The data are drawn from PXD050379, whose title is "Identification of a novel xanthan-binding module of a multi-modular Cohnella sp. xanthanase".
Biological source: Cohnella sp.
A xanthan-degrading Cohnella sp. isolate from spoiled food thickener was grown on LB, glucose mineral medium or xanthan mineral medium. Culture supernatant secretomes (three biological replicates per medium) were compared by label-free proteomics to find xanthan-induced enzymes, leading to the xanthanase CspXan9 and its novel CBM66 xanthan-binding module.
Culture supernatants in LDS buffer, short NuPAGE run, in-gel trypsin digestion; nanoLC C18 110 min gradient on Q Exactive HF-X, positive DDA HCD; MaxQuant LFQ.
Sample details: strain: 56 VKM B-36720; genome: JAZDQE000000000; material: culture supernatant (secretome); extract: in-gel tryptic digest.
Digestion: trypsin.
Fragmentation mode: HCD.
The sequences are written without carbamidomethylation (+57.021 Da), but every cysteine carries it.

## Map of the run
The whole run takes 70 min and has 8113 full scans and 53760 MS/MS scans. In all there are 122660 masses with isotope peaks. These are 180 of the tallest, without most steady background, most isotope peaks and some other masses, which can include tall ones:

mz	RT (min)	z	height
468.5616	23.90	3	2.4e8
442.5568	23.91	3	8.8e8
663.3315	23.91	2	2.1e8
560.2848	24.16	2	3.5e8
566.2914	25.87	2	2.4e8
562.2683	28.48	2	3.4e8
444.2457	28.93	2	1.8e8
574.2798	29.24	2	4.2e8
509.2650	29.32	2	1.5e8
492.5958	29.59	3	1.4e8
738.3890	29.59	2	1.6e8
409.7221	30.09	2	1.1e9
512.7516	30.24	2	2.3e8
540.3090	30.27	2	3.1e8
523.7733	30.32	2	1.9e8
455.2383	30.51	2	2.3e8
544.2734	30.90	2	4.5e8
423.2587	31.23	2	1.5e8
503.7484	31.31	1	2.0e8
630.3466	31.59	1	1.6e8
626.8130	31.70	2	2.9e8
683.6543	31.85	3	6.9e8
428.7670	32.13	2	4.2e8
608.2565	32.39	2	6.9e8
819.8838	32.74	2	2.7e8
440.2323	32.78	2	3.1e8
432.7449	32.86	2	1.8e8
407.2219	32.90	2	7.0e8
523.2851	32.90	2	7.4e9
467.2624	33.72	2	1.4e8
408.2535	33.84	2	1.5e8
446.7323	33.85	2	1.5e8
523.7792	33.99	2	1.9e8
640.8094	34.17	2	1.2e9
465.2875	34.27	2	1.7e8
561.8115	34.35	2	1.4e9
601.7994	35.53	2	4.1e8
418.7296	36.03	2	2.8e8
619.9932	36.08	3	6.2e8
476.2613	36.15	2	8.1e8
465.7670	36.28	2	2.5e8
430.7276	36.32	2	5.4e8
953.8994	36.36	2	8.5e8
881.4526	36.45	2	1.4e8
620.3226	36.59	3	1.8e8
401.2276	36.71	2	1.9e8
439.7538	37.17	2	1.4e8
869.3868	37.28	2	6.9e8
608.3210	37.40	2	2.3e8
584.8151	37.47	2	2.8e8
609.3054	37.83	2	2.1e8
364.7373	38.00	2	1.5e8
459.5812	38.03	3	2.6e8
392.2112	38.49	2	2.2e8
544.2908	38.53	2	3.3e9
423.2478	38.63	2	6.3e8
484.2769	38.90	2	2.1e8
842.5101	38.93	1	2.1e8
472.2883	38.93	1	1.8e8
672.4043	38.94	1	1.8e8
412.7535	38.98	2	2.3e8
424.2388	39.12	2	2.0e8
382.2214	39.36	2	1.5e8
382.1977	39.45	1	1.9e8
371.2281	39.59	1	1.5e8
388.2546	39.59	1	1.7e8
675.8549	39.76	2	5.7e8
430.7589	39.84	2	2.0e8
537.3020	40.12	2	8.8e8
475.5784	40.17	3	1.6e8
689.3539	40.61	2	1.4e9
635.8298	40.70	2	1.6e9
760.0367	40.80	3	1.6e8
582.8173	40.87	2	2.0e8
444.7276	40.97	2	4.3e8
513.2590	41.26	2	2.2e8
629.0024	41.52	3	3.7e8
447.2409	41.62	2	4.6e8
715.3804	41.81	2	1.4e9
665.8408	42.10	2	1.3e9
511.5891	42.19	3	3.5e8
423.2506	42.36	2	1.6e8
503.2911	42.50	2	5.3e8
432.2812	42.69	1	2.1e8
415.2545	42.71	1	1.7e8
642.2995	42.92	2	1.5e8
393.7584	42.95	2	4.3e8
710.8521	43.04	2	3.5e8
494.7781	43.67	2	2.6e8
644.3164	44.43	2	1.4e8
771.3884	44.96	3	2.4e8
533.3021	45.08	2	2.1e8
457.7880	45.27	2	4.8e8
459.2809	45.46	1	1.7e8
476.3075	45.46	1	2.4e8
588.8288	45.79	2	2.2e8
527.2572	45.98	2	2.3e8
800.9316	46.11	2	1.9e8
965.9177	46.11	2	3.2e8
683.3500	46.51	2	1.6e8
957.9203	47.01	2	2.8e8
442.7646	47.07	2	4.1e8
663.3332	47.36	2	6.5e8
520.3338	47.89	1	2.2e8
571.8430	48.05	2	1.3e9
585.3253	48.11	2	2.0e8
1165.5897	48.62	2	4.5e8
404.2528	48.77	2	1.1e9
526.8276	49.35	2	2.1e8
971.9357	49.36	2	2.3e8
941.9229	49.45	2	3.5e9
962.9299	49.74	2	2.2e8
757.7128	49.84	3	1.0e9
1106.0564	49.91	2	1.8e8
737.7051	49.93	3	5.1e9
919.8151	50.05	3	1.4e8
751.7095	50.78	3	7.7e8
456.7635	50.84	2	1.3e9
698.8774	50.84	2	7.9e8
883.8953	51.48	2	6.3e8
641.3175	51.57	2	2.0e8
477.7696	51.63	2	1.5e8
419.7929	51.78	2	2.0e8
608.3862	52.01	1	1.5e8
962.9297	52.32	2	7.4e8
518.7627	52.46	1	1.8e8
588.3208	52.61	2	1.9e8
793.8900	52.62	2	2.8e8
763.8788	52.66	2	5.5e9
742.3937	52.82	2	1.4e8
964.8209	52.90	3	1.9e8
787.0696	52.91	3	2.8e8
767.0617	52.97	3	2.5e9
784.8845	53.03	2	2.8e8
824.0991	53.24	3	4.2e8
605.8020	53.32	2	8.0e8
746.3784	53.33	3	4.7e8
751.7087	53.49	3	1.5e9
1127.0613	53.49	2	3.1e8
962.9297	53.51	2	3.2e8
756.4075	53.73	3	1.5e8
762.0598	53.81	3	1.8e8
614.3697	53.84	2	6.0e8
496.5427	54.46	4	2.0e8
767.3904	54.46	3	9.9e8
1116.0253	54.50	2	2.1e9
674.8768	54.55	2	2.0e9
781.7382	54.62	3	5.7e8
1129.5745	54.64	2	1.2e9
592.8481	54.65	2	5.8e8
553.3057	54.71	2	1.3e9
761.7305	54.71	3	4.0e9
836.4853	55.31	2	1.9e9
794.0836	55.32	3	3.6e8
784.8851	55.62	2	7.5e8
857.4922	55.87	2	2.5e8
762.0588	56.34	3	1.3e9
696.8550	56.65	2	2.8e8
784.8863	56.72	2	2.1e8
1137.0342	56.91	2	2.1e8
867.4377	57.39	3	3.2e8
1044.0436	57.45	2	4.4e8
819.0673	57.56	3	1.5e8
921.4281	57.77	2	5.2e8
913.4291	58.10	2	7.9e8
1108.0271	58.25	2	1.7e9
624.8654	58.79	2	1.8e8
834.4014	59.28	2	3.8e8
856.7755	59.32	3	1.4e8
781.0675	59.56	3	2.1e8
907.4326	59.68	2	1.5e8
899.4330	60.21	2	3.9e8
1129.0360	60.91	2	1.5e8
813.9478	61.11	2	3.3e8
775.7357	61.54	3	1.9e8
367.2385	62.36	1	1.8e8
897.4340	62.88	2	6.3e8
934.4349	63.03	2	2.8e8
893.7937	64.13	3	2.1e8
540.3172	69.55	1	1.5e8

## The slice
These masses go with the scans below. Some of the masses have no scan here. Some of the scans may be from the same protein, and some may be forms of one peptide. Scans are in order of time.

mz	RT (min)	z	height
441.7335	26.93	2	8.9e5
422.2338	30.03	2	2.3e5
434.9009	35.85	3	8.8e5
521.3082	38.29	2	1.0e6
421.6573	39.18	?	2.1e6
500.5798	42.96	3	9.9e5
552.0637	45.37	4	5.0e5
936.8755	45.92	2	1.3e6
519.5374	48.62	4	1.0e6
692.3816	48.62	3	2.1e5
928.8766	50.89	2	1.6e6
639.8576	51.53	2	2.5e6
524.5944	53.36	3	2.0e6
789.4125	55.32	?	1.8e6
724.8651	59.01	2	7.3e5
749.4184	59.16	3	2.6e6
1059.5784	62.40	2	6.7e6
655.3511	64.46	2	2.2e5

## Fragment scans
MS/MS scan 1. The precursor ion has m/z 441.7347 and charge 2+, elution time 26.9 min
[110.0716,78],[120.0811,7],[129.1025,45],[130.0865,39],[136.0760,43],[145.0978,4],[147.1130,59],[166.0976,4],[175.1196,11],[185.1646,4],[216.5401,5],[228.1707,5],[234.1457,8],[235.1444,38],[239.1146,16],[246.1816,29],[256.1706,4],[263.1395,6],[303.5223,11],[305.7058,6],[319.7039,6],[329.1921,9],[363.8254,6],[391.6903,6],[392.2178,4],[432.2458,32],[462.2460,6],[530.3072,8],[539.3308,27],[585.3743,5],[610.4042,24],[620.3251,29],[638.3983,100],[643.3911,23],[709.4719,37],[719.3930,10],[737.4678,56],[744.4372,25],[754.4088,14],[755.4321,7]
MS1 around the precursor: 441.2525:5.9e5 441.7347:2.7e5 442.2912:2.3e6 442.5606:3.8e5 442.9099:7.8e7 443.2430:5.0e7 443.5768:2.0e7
Interpreted peaks:
147.1130 → y(1)
129.1025 → y(1)-H2O
136.0760 → imm(Y)
130.0865 → y(1)-NH3
235.1444 → a(2)
620.3251 → y(6)
719.3930 → y(7)
234.1457 → y(2)
263.1395 → b(2)
392.2178 → y(4)
Proposed sequence: YVEVSASK [99%]
Source protein: CARDB protein (DFP98_12710, A0A3D9IMG3, Cohnella phaseoli)

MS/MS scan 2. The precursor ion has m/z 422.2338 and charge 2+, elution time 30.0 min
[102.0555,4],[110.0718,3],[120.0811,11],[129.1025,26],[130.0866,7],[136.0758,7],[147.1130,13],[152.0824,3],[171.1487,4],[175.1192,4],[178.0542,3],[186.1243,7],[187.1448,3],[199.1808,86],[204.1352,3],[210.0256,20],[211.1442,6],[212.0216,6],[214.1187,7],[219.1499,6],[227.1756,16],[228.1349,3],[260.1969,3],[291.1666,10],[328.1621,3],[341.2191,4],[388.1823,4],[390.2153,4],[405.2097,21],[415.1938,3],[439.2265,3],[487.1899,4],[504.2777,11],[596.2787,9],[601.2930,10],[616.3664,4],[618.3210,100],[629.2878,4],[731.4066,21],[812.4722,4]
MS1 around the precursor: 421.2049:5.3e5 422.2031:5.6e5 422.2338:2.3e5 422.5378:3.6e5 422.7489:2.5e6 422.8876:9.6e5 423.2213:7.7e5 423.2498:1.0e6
Interpreted peaks:
129.1025 → y(1)-H2O
147.1130 → y(1)
130.0866 → y(1)-NH3
102.0555 → imm(E)
616.3664 → y(5)
260.1969 → y(2)
Proposed sequence: (ac)-ANEQVLK [40%]
Source protein: Large ribosomal subunit protein bL20 (rplT, A0ABT6TK18, Cohnella hashimotonis), if the peptide is right

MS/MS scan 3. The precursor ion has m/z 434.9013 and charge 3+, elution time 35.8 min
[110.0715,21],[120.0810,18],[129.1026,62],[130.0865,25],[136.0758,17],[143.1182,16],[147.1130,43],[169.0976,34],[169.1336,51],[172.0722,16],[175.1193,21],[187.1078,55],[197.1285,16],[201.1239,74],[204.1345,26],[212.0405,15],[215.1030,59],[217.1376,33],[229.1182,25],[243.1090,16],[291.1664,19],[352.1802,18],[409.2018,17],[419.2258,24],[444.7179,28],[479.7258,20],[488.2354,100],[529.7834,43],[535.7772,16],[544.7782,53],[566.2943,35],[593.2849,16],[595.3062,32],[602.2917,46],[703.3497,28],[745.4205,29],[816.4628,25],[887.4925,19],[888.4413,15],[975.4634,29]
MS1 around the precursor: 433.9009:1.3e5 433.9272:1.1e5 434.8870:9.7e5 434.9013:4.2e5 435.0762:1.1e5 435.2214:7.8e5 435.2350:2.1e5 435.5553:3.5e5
Interpreted peaks:
129.1026 → y(1)-H2O
147.1130 → y(1)
529.7834 → y(10)^2+
217.1376 → a(2)
595.3062 → y(11)^2+
745.4205 → y(6)
816.4628 → y(7)
130.0865 → y(1)-NH3
887.4925 → y(8)
Proposed sequence: IMGNAAEEALRK [99%]
Source protein: Beta-ketoacyl-[acyl-carrier-protein] synthase III (fabH, A0ABT6THI1, Cohnella hashimotonis)

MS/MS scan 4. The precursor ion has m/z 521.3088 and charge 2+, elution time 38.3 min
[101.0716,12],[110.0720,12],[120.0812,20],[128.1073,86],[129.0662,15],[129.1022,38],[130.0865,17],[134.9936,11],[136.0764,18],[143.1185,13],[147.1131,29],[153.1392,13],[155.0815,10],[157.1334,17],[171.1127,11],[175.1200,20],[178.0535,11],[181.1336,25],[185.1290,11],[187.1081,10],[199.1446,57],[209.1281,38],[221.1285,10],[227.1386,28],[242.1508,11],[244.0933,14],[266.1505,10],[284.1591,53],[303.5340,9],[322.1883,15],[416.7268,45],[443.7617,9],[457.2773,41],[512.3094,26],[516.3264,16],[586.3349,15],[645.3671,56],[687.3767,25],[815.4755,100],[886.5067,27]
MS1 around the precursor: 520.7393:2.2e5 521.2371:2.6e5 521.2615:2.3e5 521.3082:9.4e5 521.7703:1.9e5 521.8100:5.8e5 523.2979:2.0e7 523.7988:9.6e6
Interpreted peaks:
815.4755 → y(7)
128.1073 → a(1)
199.1446 → a(2)
645.3671 → y(5)
284.1591 → b(3)
129.1022 → y(1)-H2O
209.1281 → b(2)-H2O
147.1131 → y(1)
227.1386 → b(2)
886.5067 → y(8)
130.0865 → y(1)-NH3
516.3264 → y(4)
129.0662 → AG internal
143.1185 → GI-CO internal
101.0716 → AG-CO internal
242.1508 → AGI internal
171.1127 → GI internal
266.1505 → b(3)-H2O
443.7617 → y(8)^2+
Proposed sequence: (ac)-LAGIEVNRK [80%]
Source protein: Large ribosomal subunit protein bL20 (rplT, A0ABT6TK18, Cohnella hashimotonis), if the peptide is right

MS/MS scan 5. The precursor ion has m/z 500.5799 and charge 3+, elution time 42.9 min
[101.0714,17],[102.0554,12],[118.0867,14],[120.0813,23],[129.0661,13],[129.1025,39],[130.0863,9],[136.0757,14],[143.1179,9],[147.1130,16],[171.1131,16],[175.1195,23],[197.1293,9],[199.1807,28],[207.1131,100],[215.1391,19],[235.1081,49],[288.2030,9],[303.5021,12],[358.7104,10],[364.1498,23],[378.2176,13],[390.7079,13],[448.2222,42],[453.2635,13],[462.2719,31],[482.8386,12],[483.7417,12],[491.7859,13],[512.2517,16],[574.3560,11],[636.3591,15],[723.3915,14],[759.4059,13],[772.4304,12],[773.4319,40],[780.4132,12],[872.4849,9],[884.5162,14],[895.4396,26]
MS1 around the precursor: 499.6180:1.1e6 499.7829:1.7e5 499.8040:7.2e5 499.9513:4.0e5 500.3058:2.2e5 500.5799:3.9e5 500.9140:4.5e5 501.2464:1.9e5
Interpreted peaks:
207.1131 → a(2)
235.1081 → b(2)
448.2222 → y(9)^2+
895.4396 → y(9)
120.0813 → imm(F)
175.1195 → y(1)
364.1498 → b(3)
101.0714 → GA-CO internal
171.1131 → LG internal
512.2517 → y(11)^2+
636.3591 → y(6)
723.3915 → y(7)
390.7079 → y(8)^2+
129.0661 → GA internal
780.4132 → y(8)
483.7417 → y(10)^2+
102.0554 → imm(E)
288.2030 → y(2)
143.1179 → LG-CO internal
Proposed sequence: SFELGADGSGGPHLR [99%]
Source protein: Beta-ketoacyl-[acyl-carrier-protein] synthase III (fabH, A0ABT6THI1, Cohnella hashimotonis)

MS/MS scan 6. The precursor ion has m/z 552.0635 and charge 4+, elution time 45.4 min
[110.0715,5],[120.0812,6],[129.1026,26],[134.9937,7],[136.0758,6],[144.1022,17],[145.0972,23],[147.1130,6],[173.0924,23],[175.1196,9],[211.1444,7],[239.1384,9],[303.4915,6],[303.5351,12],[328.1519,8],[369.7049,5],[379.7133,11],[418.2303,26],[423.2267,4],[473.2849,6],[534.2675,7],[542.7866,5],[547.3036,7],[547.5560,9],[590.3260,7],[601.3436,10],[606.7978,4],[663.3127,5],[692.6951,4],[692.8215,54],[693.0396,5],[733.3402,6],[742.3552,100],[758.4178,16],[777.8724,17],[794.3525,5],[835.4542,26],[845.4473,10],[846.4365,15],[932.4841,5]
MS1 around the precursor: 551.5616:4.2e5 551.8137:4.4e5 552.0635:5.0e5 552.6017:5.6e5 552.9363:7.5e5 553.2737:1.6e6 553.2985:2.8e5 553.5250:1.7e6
Interpreted peaks:
835.4542 → y(7)
418.2303 → y(7)^2+
601.3436 → y(5)
547.5560 → parent-NH3^4+ M+1
175.1196 → y(1)
547.3036 → parent-NH3^4+
473.2849 → y(4)
110.0715 → imm(H)
369.7049 → y(6)^2+
Proposed sequence: KAGVDKSEIDLLVPHQANIR isolated at M+2 [90%]
Source protein: Beta-ketoacyl-[acyl-carrier-protein] synthase III (fabH, A0ABT6THI1, Cohnella hashimotonis)

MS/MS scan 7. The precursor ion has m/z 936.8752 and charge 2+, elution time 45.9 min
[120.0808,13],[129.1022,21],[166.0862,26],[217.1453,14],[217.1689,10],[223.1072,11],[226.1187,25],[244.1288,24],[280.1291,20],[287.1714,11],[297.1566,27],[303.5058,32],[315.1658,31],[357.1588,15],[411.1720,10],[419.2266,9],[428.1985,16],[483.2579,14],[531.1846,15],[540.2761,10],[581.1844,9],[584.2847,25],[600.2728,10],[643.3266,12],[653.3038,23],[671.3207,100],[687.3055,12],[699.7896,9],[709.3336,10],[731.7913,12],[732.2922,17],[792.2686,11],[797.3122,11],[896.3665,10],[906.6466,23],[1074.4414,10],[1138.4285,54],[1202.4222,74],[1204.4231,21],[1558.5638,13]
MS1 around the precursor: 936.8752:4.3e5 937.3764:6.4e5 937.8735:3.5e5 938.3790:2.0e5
Interpreted peaks:
671.3207 → b(7)
1202.4222 → y(13)
1138.4285 → y(13)-CH4SO
315.1658 → b(3)
297.1566 → b(3)-H2O
166.0862 → y(1)
226.1187 → b(2)-H2O
244.1288 → b(2)
653.3038 → b(7)-H2O
280.1291 → y(3)
732.2922 → b(16)^2+ M+1
357.1588 → PAGM internal
531.1846 → PGGM(ox)GD internal
483.2579 → b(5)
120.0808 → imm(F)
1558.5638 → y(17)
731.7913 → b(16)^2+
643.3266 → a(7)
287.1714 → a(3)
223.1072 → y(2)
797.3122 → b(17)^2+
411.1720 → y(4)
540.2761 → b(6)
Proposed sequence: DKAPAGMPGGM(ox)GDM(ox)GGMGGF [85%]
Source protein: Chaperonin GroEL (groL, A0ABT6TC91, Cohnella hashimotonis)

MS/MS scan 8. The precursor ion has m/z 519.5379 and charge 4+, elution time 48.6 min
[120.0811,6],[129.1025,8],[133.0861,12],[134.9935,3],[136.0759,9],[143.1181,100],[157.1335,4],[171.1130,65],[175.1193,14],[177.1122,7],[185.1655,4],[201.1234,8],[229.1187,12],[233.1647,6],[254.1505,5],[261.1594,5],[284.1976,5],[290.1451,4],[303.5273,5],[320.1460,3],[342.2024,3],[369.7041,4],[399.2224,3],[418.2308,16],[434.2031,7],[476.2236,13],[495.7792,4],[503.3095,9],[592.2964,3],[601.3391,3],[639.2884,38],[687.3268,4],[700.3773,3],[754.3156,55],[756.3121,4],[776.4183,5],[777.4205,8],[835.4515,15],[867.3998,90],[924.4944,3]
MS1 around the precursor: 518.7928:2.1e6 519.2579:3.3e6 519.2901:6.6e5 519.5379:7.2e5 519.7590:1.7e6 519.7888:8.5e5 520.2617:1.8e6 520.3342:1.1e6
Interpreted peaks:
418.2308 → y(7)^2+
835.4515 → y(7)
175.1193 → y(1)
369.7041 → y(6)^2+
687.3268 → b(7)
601.3391 → y(5)
924.4944 → y(16)^2+
Proposed sequence: AGVDKSEIDLLVPHQANIR [90%]
Source protein: Beta-ketoacyl-[acyl-carrier-protein] synthase III (fabH, A0ABT6THI1, Cohnella hashimotonis)

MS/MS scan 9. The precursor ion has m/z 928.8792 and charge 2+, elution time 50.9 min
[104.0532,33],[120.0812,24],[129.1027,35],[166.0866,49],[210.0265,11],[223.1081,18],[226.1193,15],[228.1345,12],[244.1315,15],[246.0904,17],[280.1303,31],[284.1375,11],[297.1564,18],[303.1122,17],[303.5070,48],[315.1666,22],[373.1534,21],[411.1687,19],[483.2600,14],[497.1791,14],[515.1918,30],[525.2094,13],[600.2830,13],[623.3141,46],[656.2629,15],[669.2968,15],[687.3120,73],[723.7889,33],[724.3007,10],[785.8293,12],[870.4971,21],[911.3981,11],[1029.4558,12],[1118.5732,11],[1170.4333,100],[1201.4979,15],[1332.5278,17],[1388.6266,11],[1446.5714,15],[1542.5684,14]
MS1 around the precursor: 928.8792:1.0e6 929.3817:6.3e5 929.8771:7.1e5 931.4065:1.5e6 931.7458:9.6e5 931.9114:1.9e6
Compared with scan 7, the neutral mass is about 15.99 Da lighter. Recurring here: scan 7's b(2), b(3), b(5), y(1), y(2), y(3) and y(4). Moved by the same mass, divided by the ion's charge: scan 7's b(16)^2+ to 723.7889, y(17) to 1542.5684.
Interpreted peaks:
1170.4333 → y(13)
687.3120 → b(7)
166.0866 → y(1)
623.3141 → b(7)-CH4SO
723.7889 → b(16)^2+
104.0532 → imm(M)
280.1303 → y(3)
515.1918 → PGGMGD internal
120.0812 → imm(F)
315.1666 → b(3)
373.1534 → PAGM(ox) internal
411.1687 → y(4)
223.1081 → y(2)
297.1564 → b(3)-H2O
303.1122 → GGMG internal
1332.5278 → b(14)
246.0904 → GGM internal
1446.5714 → b(16)
244.1315 → b(2)
226.1193 → b(2)-H2O
669.2968 → b(7)-H2O
1201.4979 → b(13)
656.2629 → y(7)
1542.5684 → y(17)
483.2600 → b(5)
525.2094 → y(6)
1029.4558 → b(11)
Proposed sequence: DKAPAGM(ox)PGGMGDMGGMGGF [99%]
Source protein: Chaperonin GroEL (groL, A0ABT6TC91, Cohnella hashimotonis)

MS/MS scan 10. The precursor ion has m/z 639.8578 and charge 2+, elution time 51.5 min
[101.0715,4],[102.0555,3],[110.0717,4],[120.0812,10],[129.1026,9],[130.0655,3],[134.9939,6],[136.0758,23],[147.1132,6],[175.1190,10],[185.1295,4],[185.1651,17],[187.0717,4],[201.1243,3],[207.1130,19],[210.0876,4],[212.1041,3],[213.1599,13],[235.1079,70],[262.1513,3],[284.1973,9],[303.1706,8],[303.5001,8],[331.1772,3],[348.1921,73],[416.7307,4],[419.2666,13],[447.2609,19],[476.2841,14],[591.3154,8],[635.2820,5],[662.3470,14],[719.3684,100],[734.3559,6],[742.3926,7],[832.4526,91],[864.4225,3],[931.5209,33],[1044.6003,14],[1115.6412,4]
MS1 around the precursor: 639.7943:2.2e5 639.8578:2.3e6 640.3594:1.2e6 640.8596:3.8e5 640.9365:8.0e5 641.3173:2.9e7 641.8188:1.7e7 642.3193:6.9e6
Interpreted peaks:
719.3684 → y(7)
832.4526 → y(8)
348.1921 → b(3)
235.1079 → b(2)
931.5209 → y(9)
136.0758 → imm(Y)
207.1130 → a(2)
447.2609 → b(4)
185.1651 → LV-CO internal
662.3470 → y(6)
476.2841 → y(4)
1044.6003 → y(10)
419.2666 → a(4)
213.1599 → LV internal
175.1190 → y(1)
284.1973 → ALV internal
591.3154 → y(5)
416.7307 → y(8)^2+
185.1295 → AL internal
187.0717 → AD internal
1115.6412 → y(11)
201.1243 → LS internal
262.1513 → y(2)
Proposed sequence: YALVIGADTLSR [99%]
Source protein: Beta-ketoacyl-[acyl-carrier-protein] synthase III (fabH, A0ABT6THI1, Cohnella hashimotonis)

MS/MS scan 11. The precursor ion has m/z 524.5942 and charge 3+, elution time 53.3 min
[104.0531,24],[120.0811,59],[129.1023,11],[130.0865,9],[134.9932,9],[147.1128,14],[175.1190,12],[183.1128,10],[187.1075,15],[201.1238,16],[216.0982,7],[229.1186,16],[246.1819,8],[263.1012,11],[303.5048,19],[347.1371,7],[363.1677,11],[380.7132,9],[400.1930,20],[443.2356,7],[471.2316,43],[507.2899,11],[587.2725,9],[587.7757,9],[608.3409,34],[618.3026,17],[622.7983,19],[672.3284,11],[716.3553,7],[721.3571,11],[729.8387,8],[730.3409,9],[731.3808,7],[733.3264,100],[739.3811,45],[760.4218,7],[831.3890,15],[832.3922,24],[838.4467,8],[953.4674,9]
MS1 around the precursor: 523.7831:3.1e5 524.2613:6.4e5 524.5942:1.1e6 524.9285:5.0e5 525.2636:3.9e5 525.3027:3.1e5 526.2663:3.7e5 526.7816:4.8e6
Interpreted peaks:
120.0811 → imm(F)
622.7983 → y(10)^2+
201.1238 → a(2)
229.1186 → b(2)
831.3890 → y(6)
175.1190 → y(1)
672.3284 → y(11)^2+
587.7757 → y(9)^2+ M+1
730.3409 → y(12)^2+ M+1
587.2725 → y(9)^2+
729.8387 → y(12)^2+
716.3553 → y(5)
Proposed sequence: LDVANEVDHAFWR [99%]
Source protein: Glycosidase (DFP98_13632, A0A3D9I6T0, Cohnella phaseoli)

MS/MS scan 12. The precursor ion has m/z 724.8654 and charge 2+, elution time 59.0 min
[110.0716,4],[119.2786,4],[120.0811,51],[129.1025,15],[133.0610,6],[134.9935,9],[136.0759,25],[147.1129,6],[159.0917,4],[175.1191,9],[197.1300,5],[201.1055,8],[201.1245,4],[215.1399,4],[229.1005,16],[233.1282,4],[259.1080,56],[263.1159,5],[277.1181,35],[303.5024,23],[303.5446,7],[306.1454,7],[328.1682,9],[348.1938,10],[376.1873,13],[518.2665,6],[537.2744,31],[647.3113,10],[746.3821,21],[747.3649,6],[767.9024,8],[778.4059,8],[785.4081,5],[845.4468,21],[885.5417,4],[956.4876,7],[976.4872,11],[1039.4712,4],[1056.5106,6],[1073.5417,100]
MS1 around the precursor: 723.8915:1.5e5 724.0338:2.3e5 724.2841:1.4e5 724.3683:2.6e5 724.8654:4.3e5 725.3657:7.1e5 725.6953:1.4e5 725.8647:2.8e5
Interpreted peaks:
1073.5417 → y(9)
259.1080 → b(2)-H2O
120.0811 → imm(F)
277.1181 → b(2)
537.2744 → y(9)^2+
746.3821 → y(6)
845.4468 → y(7)
229.1005 → PM internal
376.1873 → b(3)
976.4872 → y(8)
348.1938 → a(3)
647.3113 → y(5)
328.1682 → VPM internal
175.1191 → y(1)
201.1055 → PM-CO internal
1056.5106 → y(9)-NH3
518.2665 → y(4)
197.1300 → VP internal
Proposed sequence: (ac)-SFVPMVVEQTNR [99%]
Source protein: ATP-dependent Clp protease proteolytic subunit (clpP, A0ABT6TR71, Cohnella hashimotonis)

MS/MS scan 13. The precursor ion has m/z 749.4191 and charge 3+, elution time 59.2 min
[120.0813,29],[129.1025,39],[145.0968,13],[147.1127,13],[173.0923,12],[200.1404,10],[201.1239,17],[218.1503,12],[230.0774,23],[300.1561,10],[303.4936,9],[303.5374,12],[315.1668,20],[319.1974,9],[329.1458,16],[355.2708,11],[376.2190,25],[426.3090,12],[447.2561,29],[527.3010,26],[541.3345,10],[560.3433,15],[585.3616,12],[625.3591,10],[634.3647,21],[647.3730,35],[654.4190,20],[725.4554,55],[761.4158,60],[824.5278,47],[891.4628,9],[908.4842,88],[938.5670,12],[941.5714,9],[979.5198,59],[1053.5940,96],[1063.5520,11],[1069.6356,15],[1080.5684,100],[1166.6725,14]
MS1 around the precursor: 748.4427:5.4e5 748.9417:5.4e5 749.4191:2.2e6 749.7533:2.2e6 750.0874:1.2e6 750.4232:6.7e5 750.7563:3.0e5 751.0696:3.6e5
Interpreted peaks:
1080.5684 → y(11)
1053.5940 → b(10)
908.4842 → y(9)
761.4158 → y(8)
979.5198 → y(10)
725.4554 → b(7)
824.5278 → b(8)
129.1025 → y(1)-H2O
647.3730 → y(7)
120.0813 → imm(F)
447.2561 → y(5)
527.3010 → b(10)^2+
376.2190 → y(4)
230.0774 → ND internal
634.3647 → b(12)^2+
315.1668 → NSL internal
654.4190 → b(6)
201.1239 → y(2)-NH3
329.1458 → VND internal
560.3433 → y(6)
1166.6725 → b(11)
147.1127 → y(1)
145.0968 → TA-CO internal
938.5670 → b(9)
173.0923 → TA internal
218.1503 → y(2)
426.3090 → b(4)
1063.5520 → y(11)-NH3
355.2708 → b(3)
200.1404 → y(2)-H2O
541.3345 → b(5)
625.3591 → b(12)-H2O^2+
300.1561 → LAD internal
319.1974 → y(3)
891.4628 → y(9)-NH3
Proposed sequence: KILADLAVNDITAFNSLAGTAK [99%]
Source protein: Large ribosomal subunit protein bL20 (rplT, A0ABT6TK18, Cohnella hashimotonis)

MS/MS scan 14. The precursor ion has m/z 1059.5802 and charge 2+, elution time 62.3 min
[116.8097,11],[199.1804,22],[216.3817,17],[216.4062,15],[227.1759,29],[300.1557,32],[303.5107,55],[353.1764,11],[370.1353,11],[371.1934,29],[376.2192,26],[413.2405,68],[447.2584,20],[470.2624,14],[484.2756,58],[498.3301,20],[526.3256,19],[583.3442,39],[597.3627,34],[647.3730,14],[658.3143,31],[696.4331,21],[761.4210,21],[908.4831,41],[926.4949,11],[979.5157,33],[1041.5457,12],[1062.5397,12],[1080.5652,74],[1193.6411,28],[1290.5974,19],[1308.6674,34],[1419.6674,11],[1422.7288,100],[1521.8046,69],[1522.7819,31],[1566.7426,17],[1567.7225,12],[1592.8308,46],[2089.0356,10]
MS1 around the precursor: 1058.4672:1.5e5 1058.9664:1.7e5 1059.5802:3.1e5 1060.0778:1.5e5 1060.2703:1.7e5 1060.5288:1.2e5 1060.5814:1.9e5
Compared with scan 13, the neutral mass is about 128.09 Da lighter. The peaks in common include scan 13's y(4), y(5), y(7), y(8), y(9), y(10) and y(11). Moved by the same mass: that scan's b(3) to 227.1759 (b(2) here), b(5) to 413.2405 (b(4) here), b(6) to 526.3256 (b(5) here), b(7) to 597.3627 (b(6) here), b(8) to 696.4331 (b(7) here).
Interpreted peaks:
1422.7288 → y(14)
1080.5652 → y(11)
1521.8046 → y(15)
413.2405 → b(4)
1592.8308 → y(16)
908.4831 → y(9)
597.3627 → b(6)
1308.6674 → y(13)
979.5157 → y(10)
300.1557 → LAD internal
227.1759 → b(2)
371.1934 → ADLA internal
1193.6411 → y(12)
376.2192 → y(4)
199.1804 → a(2)
761.4210 → y(8)
696.4331 → b(7)
498.3301 → a(5)
447.2584 → y(5)
526.3256 → b(5)
647.3730 → y(7)
Proposed sequence: ILADLAVNDITAFNSLAGTAK [99%]
Source protein: Large ribosomal subunit protein bL20 (rplT, A0ABT6TK18, Cohnella hashimotonis)

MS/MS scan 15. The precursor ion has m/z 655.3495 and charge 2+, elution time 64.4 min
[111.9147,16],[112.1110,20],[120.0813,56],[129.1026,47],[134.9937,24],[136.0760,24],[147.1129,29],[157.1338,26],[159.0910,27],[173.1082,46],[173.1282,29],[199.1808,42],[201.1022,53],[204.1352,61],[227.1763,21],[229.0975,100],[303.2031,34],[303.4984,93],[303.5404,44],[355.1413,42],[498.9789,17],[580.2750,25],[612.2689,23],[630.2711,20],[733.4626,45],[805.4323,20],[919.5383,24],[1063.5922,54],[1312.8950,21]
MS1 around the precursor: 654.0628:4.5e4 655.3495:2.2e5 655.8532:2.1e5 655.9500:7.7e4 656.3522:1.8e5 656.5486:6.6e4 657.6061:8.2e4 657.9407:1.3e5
Interpreted peaks: nothing assigned
Proposed sequence: none found

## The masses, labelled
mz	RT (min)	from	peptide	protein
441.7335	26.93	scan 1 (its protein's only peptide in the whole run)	YVEVSASK	CARDB protein (A0A3D9IMG3) (rests on one peptide)
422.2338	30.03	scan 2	(ac)-ANEQVLK (only a guess)	rplT, if the peptide is right
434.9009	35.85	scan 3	IMGNAAEEALRK	fabH
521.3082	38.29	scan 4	(ac)-LAGIEVNRK (uncertain)	rplT, if the peptide is right
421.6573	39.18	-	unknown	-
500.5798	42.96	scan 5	SFELGADGSGGPHLR	fabH
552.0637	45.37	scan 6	KAGVDKSEIDLLVPHQANIR isolated at M+2	fabH
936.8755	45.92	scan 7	DKAPAGMPGGM(ox)GDM(ox)GGMGGF	groL
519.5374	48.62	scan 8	AGVDKSEIDLLVPHQANIR	fabH
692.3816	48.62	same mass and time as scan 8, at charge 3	AGVDKSEIDLLVPHQANIR	fabH
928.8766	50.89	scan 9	DKAPAGM(ox)PGGMGDMGGMGGF	groL
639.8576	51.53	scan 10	YALVIGADTLSR	fabH
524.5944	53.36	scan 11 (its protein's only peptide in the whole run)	LDVANEVDHAFWR	Glycosidase (A0A3D9I6T0) (rests on one peptide)
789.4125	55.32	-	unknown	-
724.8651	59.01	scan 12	(ac)-SFVPMVVEQTNR	clpP
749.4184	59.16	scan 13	KILADLAVNDITAFNSLAGTAK	rplT
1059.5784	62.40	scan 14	ILADLAVNDITAFNSLAGTAK	rplT
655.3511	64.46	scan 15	unknown	-

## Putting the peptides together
- Scans 3, 5, 6, 8 and 10: 5 peptides of Beta-ketoacyl-[acyl-carrier-protein] synthase III (fabH, A0ABT6THI1, Cohnella hashimotonis). These scans cover residues 136-147, 180-194 and 230-260 of its 328 residues.
- Scans 13 and 14: 2 peptides of Large ribosomal subunit protein bL20 (rplT, A0ABT6TK18, Cohnella hashimotonis). These scans cover residues 93-114 of its 119 residues. Scans 2 and 4 may belong here too.